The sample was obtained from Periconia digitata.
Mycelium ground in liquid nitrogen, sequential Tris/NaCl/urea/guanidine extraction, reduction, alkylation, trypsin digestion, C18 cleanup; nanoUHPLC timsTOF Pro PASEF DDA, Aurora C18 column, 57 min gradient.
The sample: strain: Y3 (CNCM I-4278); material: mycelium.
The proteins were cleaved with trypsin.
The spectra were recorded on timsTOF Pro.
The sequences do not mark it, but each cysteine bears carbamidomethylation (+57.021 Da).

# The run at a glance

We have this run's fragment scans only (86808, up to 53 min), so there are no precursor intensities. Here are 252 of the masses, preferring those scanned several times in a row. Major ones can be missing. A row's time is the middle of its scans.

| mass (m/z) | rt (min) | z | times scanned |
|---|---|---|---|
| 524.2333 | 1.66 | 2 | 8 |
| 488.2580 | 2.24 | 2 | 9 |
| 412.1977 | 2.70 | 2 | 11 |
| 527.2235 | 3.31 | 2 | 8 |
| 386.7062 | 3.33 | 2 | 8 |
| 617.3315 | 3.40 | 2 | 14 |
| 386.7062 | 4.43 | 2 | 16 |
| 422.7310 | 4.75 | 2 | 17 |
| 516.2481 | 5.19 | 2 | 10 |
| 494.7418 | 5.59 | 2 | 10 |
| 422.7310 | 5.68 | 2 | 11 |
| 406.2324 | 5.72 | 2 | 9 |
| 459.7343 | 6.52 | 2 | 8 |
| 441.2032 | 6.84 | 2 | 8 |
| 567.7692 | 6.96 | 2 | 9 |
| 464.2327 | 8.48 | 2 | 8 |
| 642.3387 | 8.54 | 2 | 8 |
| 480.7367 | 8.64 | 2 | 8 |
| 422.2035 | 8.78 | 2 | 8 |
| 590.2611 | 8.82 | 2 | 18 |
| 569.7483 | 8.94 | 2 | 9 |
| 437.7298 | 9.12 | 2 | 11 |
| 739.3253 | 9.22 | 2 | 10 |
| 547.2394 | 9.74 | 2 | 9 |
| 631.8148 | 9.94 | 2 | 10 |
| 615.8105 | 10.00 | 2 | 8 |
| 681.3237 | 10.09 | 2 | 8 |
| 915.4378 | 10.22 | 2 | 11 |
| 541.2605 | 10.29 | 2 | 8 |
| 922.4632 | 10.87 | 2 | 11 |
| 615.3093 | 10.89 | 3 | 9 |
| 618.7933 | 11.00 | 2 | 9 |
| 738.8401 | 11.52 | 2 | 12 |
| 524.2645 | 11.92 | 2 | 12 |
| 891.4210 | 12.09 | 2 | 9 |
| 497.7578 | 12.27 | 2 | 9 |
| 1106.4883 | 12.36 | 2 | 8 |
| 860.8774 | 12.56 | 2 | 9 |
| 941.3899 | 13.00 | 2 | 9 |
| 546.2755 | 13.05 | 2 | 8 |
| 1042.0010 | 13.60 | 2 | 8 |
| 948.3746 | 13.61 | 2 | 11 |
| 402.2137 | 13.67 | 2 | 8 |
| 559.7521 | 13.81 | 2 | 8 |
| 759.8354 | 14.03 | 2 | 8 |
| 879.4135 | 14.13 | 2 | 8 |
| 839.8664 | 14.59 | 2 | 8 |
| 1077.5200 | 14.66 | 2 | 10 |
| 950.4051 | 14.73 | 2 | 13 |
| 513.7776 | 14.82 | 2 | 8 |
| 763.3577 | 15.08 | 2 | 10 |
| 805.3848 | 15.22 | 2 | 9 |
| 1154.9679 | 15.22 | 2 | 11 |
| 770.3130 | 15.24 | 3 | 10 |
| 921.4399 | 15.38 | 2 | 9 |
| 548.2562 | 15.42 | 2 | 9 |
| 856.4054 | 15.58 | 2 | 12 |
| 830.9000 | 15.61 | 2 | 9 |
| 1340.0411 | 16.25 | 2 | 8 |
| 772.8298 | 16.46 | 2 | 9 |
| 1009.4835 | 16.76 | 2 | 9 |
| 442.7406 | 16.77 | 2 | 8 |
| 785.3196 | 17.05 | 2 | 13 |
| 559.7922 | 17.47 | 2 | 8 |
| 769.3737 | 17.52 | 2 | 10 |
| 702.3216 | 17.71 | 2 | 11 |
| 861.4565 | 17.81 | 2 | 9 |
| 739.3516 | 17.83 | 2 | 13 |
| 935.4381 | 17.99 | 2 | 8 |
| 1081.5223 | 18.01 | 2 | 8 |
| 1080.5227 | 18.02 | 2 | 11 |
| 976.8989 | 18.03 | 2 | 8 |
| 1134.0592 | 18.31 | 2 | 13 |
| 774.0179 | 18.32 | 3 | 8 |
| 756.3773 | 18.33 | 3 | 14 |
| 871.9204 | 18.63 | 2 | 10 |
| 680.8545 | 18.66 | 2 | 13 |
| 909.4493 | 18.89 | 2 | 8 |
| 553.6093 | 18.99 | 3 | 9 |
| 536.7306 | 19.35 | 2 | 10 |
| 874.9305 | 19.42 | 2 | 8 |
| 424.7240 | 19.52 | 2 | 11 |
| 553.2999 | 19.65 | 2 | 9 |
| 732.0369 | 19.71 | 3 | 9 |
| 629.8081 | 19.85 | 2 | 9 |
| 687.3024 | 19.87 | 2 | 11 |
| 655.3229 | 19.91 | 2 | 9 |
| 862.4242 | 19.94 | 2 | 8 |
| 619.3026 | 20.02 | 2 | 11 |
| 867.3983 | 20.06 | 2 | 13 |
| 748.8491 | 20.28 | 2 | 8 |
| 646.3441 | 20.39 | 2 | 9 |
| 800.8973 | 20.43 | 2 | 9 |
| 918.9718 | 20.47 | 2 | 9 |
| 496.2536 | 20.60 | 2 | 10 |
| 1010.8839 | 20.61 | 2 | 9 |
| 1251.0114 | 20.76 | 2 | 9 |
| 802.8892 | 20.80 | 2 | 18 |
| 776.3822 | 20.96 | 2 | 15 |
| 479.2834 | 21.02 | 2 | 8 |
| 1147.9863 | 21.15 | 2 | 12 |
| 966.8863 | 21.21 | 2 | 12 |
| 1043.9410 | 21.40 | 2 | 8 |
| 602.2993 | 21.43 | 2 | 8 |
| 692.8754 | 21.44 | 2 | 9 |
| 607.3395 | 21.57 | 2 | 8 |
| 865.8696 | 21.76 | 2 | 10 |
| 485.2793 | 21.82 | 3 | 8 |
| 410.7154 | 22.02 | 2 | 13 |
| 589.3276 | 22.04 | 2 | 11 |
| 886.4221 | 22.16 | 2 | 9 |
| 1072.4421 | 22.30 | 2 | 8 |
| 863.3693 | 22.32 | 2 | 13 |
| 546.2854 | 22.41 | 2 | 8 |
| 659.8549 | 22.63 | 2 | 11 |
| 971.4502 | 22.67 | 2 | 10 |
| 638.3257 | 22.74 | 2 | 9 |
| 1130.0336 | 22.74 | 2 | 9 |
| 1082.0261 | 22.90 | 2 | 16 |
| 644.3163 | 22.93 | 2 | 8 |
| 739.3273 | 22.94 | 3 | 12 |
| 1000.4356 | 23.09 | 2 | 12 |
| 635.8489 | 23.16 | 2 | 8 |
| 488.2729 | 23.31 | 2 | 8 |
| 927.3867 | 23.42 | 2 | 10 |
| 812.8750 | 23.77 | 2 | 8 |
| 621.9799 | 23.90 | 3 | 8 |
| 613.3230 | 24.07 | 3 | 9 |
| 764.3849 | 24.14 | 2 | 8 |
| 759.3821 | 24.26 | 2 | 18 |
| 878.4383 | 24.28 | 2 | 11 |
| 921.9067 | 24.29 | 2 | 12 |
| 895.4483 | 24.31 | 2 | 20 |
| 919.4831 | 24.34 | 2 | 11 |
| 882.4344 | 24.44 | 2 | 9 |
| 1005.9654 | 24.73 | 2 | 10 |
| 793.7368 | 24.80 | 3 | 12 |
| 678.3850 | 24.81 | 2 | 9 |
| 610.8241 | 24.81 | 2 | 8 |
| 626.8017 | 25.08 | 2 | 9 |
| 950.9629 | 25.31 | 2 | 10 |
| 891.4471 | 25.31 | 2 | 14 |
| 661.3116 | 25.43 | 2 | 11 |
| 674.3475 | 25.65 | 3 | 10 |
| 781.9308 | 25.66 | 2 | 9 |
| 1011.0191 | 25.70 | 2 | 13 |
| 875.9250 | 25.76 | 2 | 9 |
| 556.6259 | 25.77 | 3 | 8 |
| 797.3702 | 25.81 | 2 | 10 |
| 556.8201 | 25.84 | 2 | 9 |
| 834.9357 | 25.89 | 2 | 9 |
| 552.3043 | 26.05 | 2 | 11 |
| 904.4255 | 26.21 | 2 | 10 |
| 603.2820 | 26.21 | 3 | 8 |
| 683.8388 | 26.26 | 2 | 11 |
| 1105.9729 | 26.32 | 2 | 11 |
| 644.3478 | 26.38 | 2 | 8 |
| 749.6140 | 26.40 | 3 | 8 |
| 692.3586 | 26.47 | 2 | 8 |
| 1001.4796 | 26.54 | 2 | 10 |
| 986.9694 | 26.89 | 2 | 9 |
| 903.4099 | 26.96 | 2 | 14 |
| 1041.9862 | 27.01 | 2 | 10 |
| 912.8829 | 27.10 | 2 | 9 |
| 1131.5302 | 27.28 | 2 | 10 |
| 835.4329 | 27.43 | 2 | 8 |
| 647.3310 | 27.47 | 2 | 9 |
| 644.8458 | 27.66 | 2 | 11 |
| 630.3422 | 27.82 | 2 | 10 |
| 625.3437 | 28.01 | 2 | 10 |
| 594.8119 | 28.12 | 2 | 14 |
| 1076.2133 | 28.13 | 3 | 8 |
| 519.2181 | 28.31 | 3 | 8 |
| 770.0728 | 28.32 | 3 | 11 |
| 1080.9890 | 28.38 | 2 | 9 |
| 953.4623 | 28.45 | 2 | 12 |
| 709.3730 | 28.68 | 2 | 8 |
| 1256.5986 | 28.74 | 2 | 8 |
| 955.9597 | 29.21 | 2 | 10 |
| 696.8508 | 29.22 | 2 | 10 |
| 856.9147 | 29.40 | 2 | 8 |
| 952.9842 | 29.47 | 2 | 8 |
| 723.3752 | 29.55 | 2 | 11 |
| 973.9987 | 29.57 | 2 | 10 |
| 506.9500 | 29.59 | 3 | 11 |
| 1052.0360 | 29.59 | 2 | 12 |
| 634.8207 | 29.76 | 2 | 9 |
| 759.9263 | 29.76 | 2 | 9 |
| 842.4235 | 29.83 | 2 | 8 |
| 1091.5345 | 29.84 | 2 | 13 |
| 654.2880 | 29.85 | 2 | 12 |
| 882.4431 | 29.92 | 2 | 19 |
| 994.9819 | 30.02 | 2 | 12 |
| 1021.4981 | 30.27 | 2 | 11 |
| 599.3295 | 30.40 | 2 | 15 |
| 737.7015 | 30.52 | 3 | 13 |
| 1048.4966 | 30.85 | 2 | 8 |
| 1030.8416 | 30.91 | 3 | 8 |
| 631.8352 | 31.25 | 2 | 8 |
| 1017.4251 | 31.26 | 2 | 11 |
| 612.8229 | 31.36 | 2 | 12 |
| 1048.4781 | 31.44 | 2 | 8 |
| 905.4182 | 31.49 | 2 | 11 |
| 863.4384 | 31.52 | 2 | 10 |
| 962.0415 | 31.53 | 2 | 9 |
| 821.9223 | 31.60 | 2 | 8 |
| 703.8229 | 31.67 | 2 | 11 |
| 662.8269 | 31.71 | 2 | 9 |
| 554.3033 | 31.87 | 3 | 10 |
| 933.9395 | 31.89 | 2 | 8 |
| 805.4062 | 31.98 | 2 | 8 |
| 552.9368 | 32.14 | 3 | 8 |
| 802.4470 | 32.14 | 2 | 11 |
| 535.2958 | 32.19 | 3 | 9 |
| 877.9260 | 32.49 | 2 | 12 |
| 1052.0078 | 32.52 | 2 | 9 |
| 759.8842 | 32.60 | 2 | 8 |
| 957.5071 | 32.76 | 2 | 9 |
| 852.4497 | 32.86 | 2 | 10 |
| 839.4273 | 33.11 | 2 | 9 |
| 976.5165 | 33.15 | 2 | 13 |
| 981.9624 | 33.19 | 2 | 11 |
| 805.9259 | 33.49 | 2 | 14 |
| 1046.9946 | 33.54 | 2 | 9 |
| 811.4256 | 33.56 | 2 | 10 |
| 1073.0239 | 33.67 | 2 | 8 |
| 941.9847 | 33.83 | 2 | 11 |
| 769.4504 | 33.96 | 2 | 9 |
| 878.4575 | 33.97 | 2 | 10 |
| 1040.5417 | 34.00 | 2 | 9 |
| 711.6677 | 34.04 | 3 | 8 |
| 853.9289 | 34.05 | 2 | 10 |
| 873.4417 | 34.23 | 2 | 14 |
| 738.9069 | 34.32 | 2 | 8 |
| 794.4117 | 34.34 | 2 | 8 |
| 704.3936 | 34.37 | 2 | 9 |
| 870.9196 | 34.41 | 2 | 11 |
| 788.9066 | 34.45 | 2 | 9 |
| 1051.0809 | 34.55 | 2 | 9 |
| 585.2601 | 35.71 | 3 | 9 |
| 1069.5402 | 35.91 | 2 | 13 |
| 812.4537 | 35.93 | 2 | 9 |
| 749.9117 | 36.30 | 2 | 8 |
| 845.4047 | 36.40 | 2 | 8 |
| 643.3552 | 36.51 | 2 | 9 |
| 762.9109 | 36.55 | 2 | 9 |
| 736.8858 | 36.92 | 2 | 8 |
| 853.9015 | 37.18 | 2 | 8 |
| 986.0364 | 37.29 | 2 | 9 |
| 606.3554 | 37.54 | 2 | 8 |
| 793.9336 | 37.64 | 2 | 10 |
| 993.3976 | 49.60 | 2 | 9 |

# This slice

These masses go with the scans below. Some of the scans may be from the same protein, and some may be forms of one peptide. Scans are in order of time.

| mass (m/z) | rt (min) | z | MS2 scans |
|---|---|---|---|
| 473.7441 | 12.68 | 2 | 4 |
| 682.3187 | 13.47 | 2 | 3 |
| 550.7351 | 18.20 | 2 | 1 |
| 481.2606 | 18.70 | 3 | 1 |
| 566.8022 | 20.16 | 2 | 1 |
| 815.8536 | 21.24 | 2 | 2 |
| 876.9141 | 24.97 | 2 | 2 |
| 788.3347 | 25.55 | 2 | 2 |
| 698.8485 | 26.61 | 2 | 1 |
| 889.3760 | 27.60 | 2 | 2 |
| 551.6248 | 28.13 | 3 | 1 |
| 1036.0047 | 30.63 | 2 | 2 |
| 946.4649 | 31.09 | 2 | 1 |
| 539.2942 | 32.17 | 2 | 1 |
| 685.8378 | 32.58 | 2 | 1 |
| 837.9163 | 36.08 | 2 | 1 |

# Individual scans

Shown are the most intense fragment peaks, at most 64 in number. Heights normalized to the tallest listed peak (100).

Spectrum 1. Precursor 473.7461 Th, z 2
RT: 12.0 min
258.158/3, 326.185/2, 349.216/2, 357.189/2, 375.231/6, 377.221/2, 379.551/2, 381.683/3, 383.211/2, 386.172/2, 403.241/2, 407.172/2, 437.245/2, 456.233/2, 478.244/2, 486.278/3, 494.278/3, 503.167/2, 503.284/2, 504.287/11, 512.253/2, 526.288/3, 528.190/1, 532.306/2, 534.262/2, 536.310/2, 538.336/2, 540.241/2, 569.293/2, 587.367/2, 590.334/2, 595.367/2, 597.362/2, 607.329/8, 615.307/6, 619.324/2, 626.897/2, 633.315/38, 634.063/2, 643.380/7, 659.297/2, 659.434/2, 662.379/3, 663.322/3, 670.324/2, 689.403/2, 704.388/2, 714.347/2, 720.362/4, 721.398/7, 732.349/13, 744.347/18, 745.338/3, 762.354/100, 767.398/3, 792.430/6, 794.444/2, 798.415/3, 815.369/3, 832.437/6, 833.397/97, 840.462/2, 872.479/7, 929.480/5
Top candidate: LAEEESLR - 0.95
Source protein: Mitochondrial escape protein 2 (PDIGIT_LOCUS4189, A0A9W4UA21)
Peak labels:
375.231 → y3
504.287 → y4
633.315 → y5
762.354 → y6
381.683 → y6^2
833.397 → y7
659.297 → b6
615.307 → y5-H2O
744.347 → y6-H2O
745.338 → y6-NH3
815.369 → y7-H2O

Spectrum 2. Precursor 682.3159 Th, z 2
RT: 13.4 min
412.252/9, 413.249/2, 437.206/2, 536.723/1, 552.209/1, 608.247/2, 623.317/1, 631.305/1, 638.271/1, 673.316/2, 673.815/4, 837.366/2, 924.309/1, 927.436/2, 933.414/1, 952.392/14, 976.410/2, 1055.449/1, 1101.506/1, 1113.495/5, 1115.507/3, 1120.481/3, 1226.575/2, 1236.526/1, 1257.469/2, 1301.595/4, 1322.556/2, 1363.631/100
Top candidate: HLDADVADDPAPK - 0.99
Source protein: Mitochondrial escape protein 2 (PDIGIT_LOCUS4189, A0A9W4UA21)
Peak labels:
412.252 → y4
927.436 → y9
1113.495 → y11
1226.575 → y12
437.206 → b4
837.366 → b8
952.392 → b9
1120.481 → b11
673.316 → precursor-H2O^2
673.815 → precursor-NH3^2
1363.631 → precursor

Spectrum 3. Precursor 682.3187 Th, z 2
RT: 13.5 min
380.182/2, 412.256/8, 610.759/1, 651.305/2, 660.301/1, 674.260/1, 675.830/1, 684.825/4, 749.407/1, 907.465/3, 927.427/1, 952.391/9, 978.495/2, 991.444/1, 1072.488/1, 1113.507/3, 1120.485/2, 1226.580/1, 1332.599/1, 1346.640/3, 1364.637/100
The same precursor as scan 2 and at about the same time. Recurring here: that scan's b9, b11, y4, y9, y11 and y12.
Top candidate: HLDADVADDPAPK - 0.99
Source protein: Mitochondrial escape protein 2 (PDIGIT_LOCUS4189, A0A9W4UA21)
Peak labels:
412.256 → y4
927.427 → y9
1113.507 → y11
1226.580 → y12
651.305 → b6
952.391 → b9
1120.485 → b11

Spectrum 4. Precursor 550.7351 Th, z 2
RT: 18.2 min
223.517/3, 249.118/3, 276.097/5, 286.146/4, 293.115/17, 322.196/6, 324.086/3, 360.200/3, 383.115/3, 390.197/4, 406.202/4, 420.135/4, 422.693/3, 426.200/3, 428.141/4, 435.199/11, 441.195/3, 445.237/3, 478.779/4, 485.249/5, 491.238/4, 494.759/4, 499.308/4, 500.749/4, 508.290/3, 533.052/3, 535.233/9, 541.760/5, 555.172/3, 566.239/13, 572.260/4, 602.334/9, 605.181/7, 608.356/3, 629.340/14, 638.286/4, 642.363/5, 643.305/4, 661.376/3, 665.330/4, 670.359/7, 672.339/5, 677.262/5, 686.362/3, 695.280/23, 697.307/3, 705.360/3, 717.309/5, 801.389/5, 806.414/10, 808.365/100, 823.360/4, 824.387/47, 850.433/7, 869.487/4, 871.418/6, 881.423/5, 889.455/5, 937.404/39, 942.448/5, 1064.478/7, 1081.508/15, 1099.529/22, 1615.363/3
Top candidate: YELEMGACK - 0.99
Source protein: Mitochondrial escape protein 2 (PDIGIT_LOCUS4189, A0A9W4UA21)
Peak labels:
435.199 → y4
566.239 → y5
695.280 → y6
808.365 → y7
937.404 → y8
293.115 → b2
535.233 → b4
420.135 → int MGAC

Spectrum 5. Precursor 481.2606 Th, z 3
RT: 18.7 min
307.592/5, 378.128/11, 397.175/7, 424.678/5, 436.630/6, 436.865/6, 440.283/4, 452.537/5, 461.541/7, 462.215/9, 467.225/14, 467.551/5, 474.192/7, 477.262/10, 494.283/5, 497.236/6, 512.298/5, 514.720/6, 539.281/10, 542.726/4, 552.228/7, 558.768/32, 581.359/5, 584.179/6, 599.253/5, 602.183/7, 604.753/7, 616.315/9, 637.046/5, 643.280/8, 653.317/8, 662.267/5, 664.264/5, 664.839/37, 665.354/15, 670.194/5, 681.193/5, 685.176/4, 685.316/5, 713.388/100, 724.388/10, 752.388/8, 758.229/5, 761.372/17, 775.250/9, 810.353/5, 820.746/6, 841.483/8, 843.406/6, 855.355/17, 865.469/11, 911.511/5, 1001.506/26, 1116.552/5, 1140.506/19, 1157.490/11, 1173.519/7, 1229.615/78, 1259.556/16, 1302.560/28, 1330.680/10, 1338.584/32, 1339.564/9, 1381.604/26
Top candidate: LVIDCKPIQEAR - 0.90
Source protein: Mitochondrial escape protein 2 (PDIGIT_LOCUS4189, A0A9W4UA21)
Peak labels:
713.388 → y6
841.483 → y7
1001.506 → y8
1116.552 → y9
558.768 → y9^2
1229.615 → y10
664.839 → y11^2

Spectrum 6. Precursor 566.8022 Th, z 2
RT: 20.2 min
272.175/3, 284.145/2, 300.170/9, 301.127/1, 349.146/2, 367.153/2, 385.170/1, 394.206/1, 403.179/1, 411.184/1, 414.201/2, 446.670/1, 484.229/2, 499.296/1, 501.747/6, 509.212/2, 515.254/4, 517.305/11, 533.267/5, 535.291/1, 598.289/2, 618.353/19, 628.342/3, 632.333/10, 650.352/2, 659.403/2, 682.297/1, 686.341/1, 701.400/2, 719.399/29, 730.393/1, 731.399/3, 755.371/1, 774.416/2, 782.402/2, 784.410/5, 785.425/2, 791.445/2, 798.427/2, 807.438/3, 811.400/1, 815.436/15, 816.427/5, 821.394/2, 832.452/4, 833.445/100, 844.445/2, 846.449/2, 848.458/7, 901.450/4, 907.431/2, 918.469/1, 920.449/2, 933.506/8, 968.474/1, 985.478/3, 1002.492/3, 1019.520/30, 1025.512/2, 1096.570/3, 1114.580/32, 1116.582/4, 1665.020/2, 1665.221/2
Top candidate: IWNTTGTALR - 0.98
Source protein: Mitochondrial escape protein 2 (PDIGIT_LOCUS4189, A0A9W4UA21)
Peak labels:
517.305 → y5
618.353 → y6
719.399 → y7
833.445 → y8
1019.520 → y9
300.170 → b2
515.254 → b4
499.296 → y5-H2O
815.436 → y8-H2O
1002.492 → y9-NH3
501.747 → y9-NH3^2
598.289 → b5-H2O
272.175 → a2
301.127 → int WN

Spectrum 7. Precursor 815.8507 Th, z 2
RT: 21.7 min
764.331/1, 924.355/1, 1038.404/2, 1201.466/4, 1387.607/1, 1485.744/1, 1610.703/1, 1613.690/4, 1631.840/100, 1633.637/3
Top candidate: SGTALYNEDGDGEFR - 0.60; alternatively something unlisted - 0.40
Source protein: Glycoside hydrolase family 32 protein (PDIGIT_LOCUS13780, A0A9W4URN3), if the peptide is right
Peak labels:
924.355 → y8
1038.404 → y9
1201.466 → y10

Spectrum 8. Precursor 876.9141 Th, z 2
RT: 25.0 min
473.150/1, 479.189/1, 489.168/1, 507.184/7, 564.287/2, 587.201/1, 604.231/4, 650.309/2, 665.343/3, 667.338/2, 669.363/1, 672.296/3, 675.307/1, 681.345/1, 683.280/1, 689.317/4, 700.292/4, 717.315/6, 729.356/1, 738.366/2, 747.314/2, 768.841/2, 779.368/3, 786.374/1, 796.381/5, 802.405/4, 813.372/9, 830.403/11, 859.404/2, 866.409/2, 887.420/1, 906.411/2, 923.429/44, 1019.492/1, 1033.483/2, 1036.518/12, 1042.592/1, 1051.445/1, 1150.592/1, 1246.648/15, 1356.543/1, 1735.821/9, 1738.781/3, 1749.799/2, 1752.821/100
Top candidate: YDNNPIIGSNTNQFR - 0.99
Source protein: Glycoside hydrolase family 32 protein (PDIGIT_LOCUS13780, A0A9W4URN3)
Peak labels:
564.287 → y4
665.343 → y5
779.368 → y6
866.409 → y7
923.429 → y8
1036.518 → y9
1246.648 → y11
507.184 → b4
604.231 → b5
717.315 → b6
830.403 → b7
887.420 → b8
906.411 → y8-NH3
1019.492 → y9-NH3
729.356 → y13-NH3^2
786.374 → y14-H2O^2
489.168 → b4-H2O
587.201 → b5-NH3
700.292 → b6-NH3
813.372 → b7-NH3
479.189 → a4
802.405 → a7
1752.821 → precursor

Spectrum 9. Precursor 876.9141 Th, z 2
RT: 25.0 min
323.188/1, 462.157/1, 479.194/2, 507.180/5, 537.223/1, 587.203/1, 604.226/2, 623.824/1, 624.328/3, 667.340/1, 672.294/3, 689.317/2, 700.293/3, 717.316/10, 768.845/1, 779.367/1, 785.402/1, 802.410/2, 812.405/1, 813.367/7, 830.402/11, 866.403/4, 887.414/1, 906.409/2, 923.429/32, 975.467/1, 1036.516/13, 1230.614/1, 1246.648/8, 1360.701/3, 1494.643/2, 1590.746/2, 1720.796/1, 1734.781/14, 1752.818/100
The same precursor as scan 8 and at about the same time. The peaks in common include that scan's b6, b7, b8, y6, y7, y8, y9 and y11.
Top candidate: YDNNPIIGSNTNQFR - 0.99
Source protein: Glycoside hydrolase family 32 protein (PDIGIT_LOCUS13780, A0A9W4URN3)
Peak labels:
779.367 → y6
866.403 → y7
923.429 → y8
1036.516 → y9
1246.648 → y11
623.824 → y11^2
1360.701 → y12
507.180 → b4
604.226 → b5
717.316 → b6
830.402 → b7
887.414 → b8
906.409 → y8-NH3
587.203 → b5-NH3
700.293 → b6-NH3
812.405 → b7-H2O
813.367 → b7-NH3
689.317 → a6
802.410 → a7
1752.818 → precursor

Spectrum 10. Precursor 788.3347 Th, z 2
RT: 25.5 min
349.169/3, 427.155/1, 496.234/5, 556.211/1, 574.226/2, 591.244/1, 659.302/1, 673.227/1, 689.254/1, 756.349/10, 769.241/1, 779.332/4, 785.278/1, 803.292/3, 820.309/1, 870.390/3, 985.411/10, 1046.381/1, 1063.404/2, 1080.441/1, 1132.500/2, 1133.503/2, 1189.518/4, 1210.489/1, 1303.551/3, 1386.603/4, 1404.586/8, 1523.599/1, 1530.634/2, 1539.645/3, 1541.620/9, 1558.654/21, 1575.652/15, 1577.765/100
Top candidate: GNTNGFDNPYFSDK - 0.99
Source protein: Glycoside hydrolase family 32 protein (PDIGIT_LOCUS13780, A0A9W4URN3)
Peak labels:
349.169 → y3
496.234 → y4
659.302 → y5
756.349 → y6
870.390 → y7
985.411 → y8
1132.500 → y9
1189.518 → y10
1303.551 → y11
1404.586 → y12
591.244 → b6
820.309 → b8
1080.441 → b10
1386.603 → y12-H2O
427.155 → b5-NH3
574.226 → b6-NH3
689.254 → b7-NH3
803.292 → b8-NH3
1063.404 → b10-NH3
1210.489 → b11-NH3
779.332 → precursor-H2O^2
1575.652 → precursor
1133.503 → y9 M+1

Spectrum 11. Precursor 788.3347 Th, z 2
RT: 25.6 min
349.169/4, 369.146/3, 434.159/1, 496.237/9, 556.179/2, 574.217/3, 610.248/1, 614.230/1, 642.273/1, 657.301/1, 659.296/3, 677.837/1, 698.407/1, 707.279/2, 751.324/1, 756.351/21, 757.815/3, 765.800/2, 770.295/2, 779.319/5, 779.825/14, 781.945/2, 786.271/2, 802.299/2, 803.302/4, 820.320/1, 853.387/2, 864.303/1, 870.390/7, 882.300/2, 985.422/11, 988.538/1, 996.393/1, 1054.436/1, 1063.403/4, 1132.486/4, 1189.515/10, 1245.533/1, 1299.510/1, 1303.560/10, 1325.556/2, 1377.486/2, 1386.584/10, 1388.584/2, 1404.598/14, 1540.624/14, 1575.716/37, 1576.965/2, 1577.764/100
Same precursor as scan 10 and at about the same time. The peaks in common include scan 10's y5, y6, y7, y8, y9, y10, y11 and y12.
Top candidate: GNTNGFDNPYFSDK - 0.99
Source protein: Glycoside hydrolase family 32 protein (PDIGIT_LOCUS13780, A0A9W4URN3)
Peak labels:
349.169 → y3
496.237 → y4
659.296 → y5
756.351 → y6
870.390 → y7
985.422 → y8
1132.486 → y9
1189.515 → y10
1303.560 → y11
1404.598 → y12
820.320 → b8
642.273 → y5-NH3
1386.584 → y12-H2O
369.146 → b4-H2O
574.217 → b6-NH3
802.299 → b8-H2O
803.302 → b8-NH3
1063.403 → b10-NH3
779.319 → precursor-H2O^2
779.825 → precursor-NH3^2
610.248 → int PYFSD

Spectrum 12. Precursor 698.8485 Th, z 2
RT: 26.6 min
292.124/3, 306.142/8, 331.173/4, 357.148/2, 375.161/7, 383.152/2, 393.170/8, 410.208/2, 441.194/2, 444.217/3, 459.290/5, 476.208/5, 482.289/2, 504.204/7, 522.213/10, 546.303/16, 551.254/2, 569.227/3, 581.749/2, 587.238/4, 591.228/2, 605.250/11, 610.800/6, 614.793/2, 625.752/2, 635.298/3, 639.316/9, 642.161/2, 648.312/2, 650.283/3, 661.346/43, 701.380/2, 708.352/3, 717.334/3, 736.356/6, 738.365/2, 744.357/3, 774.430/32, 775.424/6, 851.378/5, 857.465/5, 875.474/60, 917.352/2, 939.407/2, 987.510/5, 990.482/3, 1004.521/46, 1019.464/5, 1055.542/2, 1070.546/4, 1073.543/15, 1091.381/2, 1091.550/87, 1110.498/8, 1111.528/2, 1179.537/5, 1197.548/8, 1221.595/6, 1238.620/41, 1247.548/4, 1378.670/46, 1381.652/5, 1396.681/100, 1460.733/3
Top candidate: TGFSETLDSQLAK - 0.99
Source protein: Mitochondrial escape protein 2 (PDIGIT_LOCUS4189, A0A9W4UA21)
Peak labels:
459.290 → y4
661.346 → y6
331.173 → y6^2
774.430 → y7
875.474 → y8
1004.521 → y9
1091.550 → y10
1238.620 → y11
648.312 → y12^2
306.142 → b3
393.170 → b4
522.213 → b5
736.356 → b7
851.378 → b8
1179.537 → b11
857.465 → y8-H2O
987.510 → y9-NH3
1073.543 → y10-H2O
1221.595 → y11-NH3
610.800 → y11-H2O^2
639.316 → y12-H2O^2
375.161 → b4-H2O
504.204 → b5-H2O
605.250 → b6-H2O
708.352 → a7
1396.681 → precursor

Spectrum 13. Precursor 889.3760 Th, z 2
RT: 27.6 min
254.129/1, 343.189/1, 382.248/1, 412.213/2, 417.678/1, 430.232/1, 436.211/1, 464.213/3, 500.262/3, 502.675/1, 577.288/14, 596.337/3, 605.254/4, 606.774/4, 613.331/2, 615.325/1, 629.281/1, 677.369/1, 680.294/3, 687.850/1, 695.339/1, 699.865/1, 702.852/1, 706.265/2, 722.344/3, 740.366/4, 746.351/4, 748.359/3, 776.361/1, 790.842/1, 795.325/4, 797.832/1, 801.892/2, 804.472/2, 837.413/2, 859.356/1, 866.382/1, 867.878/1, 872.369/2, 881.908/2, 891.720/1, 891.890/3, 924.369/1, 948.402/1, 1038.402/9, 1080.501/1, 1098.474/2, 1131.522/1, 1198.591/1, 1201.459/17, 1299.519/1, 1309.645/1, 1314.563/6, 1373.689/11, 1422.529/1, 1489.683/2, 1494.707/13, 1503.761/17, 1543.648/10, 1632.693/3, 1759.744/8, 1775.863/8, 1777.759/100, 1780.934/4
Top candidate: FSGTALYNEDGDGEFR - 0.90
Source protein: Glycoside hydrolase family 32 protein (PDIGIT_LOCUS13780, A0A9W4URN3)
Peak labels:
680.294 → y6
795.325 → y7
924.369 → y8
1038.402 → y9
1201.459 → y10
1314.563 → y11
1543.648 → y14
464.213 → b5
577.288 → b6
740.366 → b7
1098.474 → b10
722.344 → b7-H2O
1777.759 → precursor

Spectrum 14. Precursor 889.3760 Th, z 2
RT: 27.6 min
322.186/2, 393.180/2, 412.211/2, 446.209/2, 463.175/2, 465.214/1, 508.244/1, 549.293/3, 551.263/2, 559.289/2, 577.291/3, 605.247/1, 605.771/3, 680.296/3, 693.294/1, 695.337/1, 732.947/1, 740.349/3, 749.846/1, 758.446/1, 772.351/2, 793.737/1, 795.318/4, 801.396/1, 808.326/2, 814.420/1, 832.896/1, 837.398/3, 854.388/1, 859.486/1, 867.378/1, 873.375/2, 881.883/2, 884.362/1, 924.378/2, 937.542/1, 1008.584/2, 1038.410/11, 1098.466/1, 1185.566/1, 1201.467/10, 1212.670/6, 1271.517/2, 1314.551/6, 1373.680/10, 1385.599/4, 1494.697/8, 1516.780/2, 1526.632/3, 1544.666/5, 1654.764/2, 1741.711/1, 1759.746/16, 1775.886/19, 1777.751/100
The same precursor as scan 13 and at about the same time. Shared peaks include that scan's b7, b10, y6, y7, y8, y9, y10 and y11.
Top candidate: FSGTALYNEDGDGEFR - 0.99
Source protein: Glycoside hydrolase family 32 protein (PDIGIT_LOCUS13780, A0A9W4URN3)
Peak labels:
322.186 → y2
508.244 → y4
680.296 → y6
795.318 → y7
924.378 → y8
1038.410 → y9
1201.467 → y10
1314.551 → y11
1385.599 → y12
693.294 → y12^2
772.351 → y14^2
393.180 → b4
577.291 → b6
740.349 → b7
854.388 → b8
1098.466 → b10
1526.632 → y14-NH3
446.209 → b5-H2O
559.289 → b6-H2O
1777.751 → precursor

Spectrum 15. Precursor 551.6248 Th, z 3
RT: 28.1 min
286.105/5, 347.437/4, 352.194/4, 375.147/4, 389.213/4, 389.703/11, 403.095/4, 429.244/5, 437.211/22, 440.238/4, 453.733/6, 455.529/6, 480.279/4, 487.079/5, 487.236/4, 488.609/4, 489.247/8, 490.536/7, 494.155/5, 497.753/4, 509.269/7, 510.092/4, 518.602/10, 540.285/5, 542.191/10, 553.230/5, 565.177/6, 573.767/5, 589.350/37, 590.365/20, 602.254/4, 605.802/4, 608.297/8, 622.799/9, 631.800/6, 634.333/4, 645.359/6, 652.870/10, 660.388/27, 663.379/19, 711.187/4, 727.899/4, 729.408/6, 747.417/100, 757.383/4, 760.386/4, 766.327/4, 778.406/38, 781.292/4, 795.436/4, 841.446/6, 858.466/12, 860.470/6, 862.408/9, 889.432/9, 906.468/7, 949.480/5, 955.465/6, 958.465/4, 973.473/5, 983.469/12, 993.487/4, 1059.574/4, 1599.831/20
Top candidate: AVHEIIDQSASEILK - 0.90
Source protein: Mitochondrial escape protein 2 (PDIGIT_LOCUS4189, A0A9W4UA21)
Peak labels:
589.350 → y5
660.388 → y6
747.417 → y7
437.211 → b4
663.379 → b6
778.406 → b7
389.703 → b7^2
906.468 → b8
453.733 → b8^2
993.487 → b9
729.408 → y7-H2O
429.244 → y8-H2O^2
973.473 → y9-NH3
487.236 → y9-NH3^2
645.359 → b6-H2O
760.386 → b7-H2O
889.432 → b8-NH3
631.800 → b12-H2O^2
375.147 → int SASE

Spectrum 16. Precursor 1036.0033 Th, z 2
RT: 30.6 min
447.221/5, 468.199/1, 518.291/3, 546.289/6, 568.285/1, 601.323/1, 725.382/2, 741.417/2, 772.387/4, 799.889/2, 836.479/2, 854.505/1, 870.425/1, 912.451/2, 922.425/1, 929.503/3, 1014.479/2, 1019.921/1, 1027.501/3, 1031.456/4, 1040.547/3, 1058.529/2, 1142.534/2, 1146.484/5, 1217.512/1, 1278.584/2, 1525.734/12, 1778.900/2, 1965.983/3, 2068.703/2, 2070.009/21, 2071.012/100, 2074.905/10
Top candidate: VEFVAPEPGSEPVELSQEK - 0.60; alternatively something unlisted - 0.40
Source protein: Mitochondrial escape protein 2 (PDIGIT_LOCUS4189, A0A9W4UA21), if the peptide is right
Peak labels:
929.503 → y8
1058.529 → y9
1525.734 → y14
546.289 → b5
772.387 → b7
1142.534 → b11
912.451 → y8-NH3
1027.501 → precursor-NH3^2
2071.012 → precursor

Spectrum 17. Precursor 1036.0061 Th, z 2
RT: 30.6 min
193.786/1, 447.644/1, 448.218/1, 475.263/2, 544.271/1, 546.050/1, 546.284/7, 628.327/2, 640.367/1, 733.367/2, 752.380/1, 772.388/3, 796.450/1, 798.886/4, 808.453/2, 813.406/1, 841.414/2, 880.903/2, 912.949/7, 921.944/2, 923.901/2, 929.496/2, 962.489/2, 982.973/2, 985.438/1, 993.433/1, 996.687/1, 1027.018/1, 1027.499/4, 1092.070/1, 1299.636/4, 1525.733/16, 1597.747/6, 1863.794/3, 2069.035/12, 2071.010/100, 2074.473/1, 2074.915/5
Top candidate: VEFVAPEPGSEPVELSQEK - 0.90
Source protein: Mitochondrial escape protein 2 (PDIGIT_LOCUS4189, A0A9W4UA21)
Peak labels:
733.367 → y6
929.496 → y8
1299.636 → y12
1525.733 → y14
798.886 → y15^2
921.944 → y17^2
475.263 → b4
546.284 → b5
772.388 → b7
912.949 → y17-H2O^2
1027.018 → precursor-H2O^2
1027.499 → precursor-NH3^2
2071.010 → precursor

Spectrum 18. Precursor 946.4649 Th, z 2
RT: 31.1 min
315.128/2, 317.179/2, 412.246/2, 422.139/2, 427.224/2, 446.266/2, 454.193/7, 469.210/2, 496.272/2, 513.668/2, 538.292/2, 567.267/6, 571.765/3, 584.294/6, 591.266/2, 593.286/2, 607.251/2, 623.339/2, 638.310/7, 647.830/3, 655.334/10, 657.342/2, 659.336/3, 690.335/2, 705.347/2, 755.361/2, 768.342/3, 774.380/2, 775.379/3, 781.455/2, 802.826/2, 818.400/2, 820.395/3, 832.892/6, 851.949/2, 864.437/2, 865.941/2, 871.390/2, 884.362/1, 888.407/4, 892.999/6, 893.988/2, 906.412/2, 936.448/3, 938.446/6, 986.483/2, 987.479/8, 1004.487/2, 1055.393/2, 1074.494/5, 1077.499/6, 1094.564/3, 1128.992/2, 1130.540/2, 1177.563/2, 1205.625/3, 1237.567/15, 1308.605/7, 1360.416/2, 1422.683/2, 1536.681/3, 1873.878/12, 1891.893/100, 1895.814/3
Top candidate: QVQDLAYSVDGGYTFTK - 0.90
Source protein: Glycoside hydrolase family 32 protein (PDIGIT_LOCUS13780, A0A9W4URN3)
Peak labels:
496.272 → y4
659.336 → y5
888.407 → y8
987.479 → y9
1074.494 → y10
1237.567 → y11
1308.605 → y12
832.892 → y15^2
584.294 → b5
655.334 → b6
818.400 → b7
1004.487 → b9
755.361 → y7-H2O
871.390 → y8-NH3
454.193 → b4-NH3
567.267 → b5-NH3
638.310 → b6-NH3
986.483 → b9-H2O
1891.893 → precursor

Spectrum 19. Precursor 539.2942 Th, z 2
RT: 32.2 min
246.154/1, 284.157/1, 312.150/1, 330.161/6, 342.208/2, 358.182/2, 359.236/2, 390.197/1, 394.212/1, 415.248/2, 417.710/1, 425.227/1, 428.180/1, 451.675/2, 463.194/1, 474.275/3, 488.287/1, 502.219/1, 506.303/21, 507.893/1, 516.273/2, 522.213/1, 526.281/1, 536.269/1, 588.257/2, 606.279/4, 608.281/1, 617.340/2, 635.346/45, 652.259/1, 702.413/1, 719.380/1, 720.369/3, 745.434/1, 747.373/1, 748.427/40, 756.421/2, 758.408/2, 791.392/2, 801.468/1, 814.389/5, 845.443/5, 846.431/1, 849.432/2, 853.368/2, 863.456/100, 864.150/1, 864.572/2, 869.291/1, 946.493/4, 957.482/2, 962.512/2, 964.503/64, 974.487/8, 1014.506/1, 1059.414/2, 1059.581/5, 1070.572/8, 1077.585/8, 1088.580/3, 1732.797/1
Top candidate: LTDLEFLAR - 0.99
Source protein: Mitochondrial escape protein 2 (PDIGIT_LOCUS4189, A0A9W4UA21)
Peak labels:
246.154 → y2
359.236 → y3
506.303 → y4
635.346 → y5
748.427 → y6
863.456 → y7
964.503 → y8
330.161 → b3
342.208 → y3-NH3
617.340 → y5-H2O
845.443 → y7-H2O
846.431 → y7-NH3
946.493 → y8-H2O
312.150 → b3-H2O
1077.585 → precursor
390.197 → int LEF

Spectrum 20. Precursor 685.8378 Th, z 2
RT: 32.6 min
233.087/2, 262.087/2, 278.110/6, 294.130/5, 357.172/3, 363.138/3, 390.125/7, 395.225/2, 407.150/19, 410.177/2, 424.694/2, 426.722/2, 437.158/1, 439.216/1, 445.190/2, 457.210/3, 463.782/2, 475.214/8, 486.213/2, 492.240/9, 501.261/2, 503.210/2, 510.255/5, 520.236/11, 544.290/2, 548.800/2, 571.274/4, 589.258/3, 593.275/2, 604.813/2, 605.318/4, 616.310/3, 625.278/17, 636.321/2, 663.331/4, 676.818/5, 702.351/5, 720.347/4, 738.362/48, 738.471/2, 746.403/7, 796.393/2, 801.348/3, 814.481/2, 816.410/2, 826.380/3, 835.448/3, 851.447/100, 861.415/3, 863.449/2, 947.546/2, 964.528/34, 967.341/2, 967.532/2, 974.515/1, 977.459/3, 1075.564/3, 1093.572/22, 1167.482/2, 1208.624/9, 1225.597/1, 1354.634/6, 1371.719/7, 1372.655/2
Top candidate: YNEILLDDTFK - 0.99
Source protein: Mitochondrial escape protein 2 (PDIGIT_LOCUS4189, A0A9W4UA21)
Peak labels:
395.225 → y3
510.255 → y4
625.278 → y5
738.362 → y6
851.447 → y7
964.528 → y8
1093.572 → y9
278.110 → b2
407.150 → b3
520.236 → b4
746.403 → b6
492.240 → y4-H2O
720.347 → y6-H2O
1075.564 → y9-H2O
390.125 → b3-NH3
503.210 → b4-NH3
357.172 → int NEI
445.190 → int LDDT

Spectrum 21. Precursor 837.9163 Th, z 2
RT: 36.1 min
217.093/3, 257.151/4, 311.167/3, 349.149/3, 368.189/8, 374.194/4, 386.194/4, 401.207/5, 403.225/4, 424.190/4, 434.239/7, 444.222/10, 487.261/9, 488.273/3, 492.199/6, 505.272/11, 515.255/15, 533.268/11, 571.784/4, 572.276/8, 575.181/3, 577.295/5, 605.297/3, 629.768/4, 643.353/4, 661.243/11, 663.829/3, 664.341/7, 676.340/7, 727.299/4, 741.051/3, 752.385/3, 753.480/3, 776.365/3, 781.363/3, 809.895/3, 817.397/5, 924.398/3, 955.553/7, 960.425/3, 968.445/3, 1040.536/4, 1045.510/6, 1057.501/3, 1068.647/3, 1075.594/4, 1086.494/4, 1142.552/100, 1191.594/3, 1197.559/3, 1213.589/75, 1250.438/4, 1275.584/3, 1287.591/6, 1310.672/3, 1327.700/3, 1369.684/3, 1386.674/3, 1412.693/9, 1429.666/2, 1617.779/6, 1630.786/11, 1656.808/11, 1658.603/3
Top candidate: GGFSIAPDNNLWLDR - 0.90
Source protein: Glycoside hydrolase family 32 protein (PDIGIT_LOCUS13780, A0A9W4URN3)
Peak labels:
403.225 → y3
1045.510 → y8
1142.552 → y9
571.784 → y9^2
1213.589 → y10
663.829 → y11^2
1617.779 → y14
349.149 → b4
533.268 → b6
1086.494 → b11
386.194 → y3-NH3
572.276 → y4-NH3
444.222 → b5-H2O
515.255 → b6-H2O
505.272 → a6

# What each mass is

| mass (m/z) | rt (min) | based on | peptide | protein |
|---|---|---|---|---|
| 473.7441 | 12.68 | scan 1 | LAEEESLR | Mitochondrial escape protein 2 (A0A9W4UA21) |
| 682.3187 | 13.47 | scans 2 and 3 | HLDADVADDPAPK | Mitochondrial escape protein 2 (A0A9W4UA21) |
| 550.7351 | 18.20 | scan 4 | YELEMGACK | Mitochondrial escape protein 2 (A0A9W4UA21) |
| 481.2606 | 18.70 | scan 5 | LVIDCKPIQEAR | Mitochondrial escape protein 2 (A0A9W4UA21) |
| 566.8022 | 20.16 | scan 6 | IWNTTGTALR | Mitochondrial escape protein 2 (A0A9W4UA21) |
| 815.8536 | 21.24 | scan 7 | SGTALYNEDGDGEFR (uncertain) | Glycoside hydrolase family 32 protein (A0A9W4URN3), if the peptide is right |
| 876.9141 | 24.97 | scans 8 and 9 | YDNNPIIGSNTNQFR | Glycoside hydrolase family 32 protein (A0A9W4URN3) |
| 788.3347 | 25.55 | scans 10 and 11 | GNTNGFDNPYFSDK | Glycoside hydrolase family 32 protein (A0A9W4URN3) |
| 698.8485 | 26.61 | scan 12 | TGFSETLDSQLAK | Mitochondrial escape protein 2 (A0A9W4UA21) |
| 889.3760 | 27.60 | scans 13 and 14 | FSGTALYNEDGDGEFR | Glycoside hydrolase family 32 protein (A0A9W4URN3) |
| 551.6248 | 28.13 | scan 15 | AVHEIIDQSASEILK | Mitochondrial escape protein 2 (A0A9W4UA21) |
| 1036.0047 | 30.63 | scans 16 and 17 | VEFVAPEPGSEPVELSQEK | Mitochondrial escape protein 2 (A0A9W4UA21) |
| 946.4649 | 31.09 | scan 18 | QVQDLAYSVDGGYTFTK | Glycoside hydrolase family 32 protein (A0A9W4URN3) |
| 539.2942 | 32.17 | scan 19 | LTDLEFLAR | Mitochondrial escape protein 2 (A0A9W4UA21) |
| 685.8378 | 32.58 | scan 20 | YNEILLDDTFK | Mitochondrial escape protein 2 (A0A9W4UA21) |
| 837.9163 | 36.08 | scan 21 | GGFSIAPDNNLWLDR | Glycoside hydrolase family 32 protein (A0A9W4URN3) |

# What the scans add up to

- Scans 1, 2, 3, 4, 5, 6, 12, 15, 17, 19 and 20: 10 peptides of Mitochondrial escape protein 2 (PDIGIT_LOCUS4189, A0A9W4UA21). These scans cover residues 197-215, 417-428, 469-491, 599-611, 640-648, 659-673, 699-717 and 827-835 of its 842 residues. Scan 16 may belong here too.
- Scans 8, 9, 10, 11, 13, 14, 18 and 21: 5 peptides of Glycoside hydrolase family 32 protein (PDIGIT_LOCUS13780, A0A9W4URN3). These scans cover residues 152-183 and 433-477 of its 552 residues. Scan 7 may belong here too.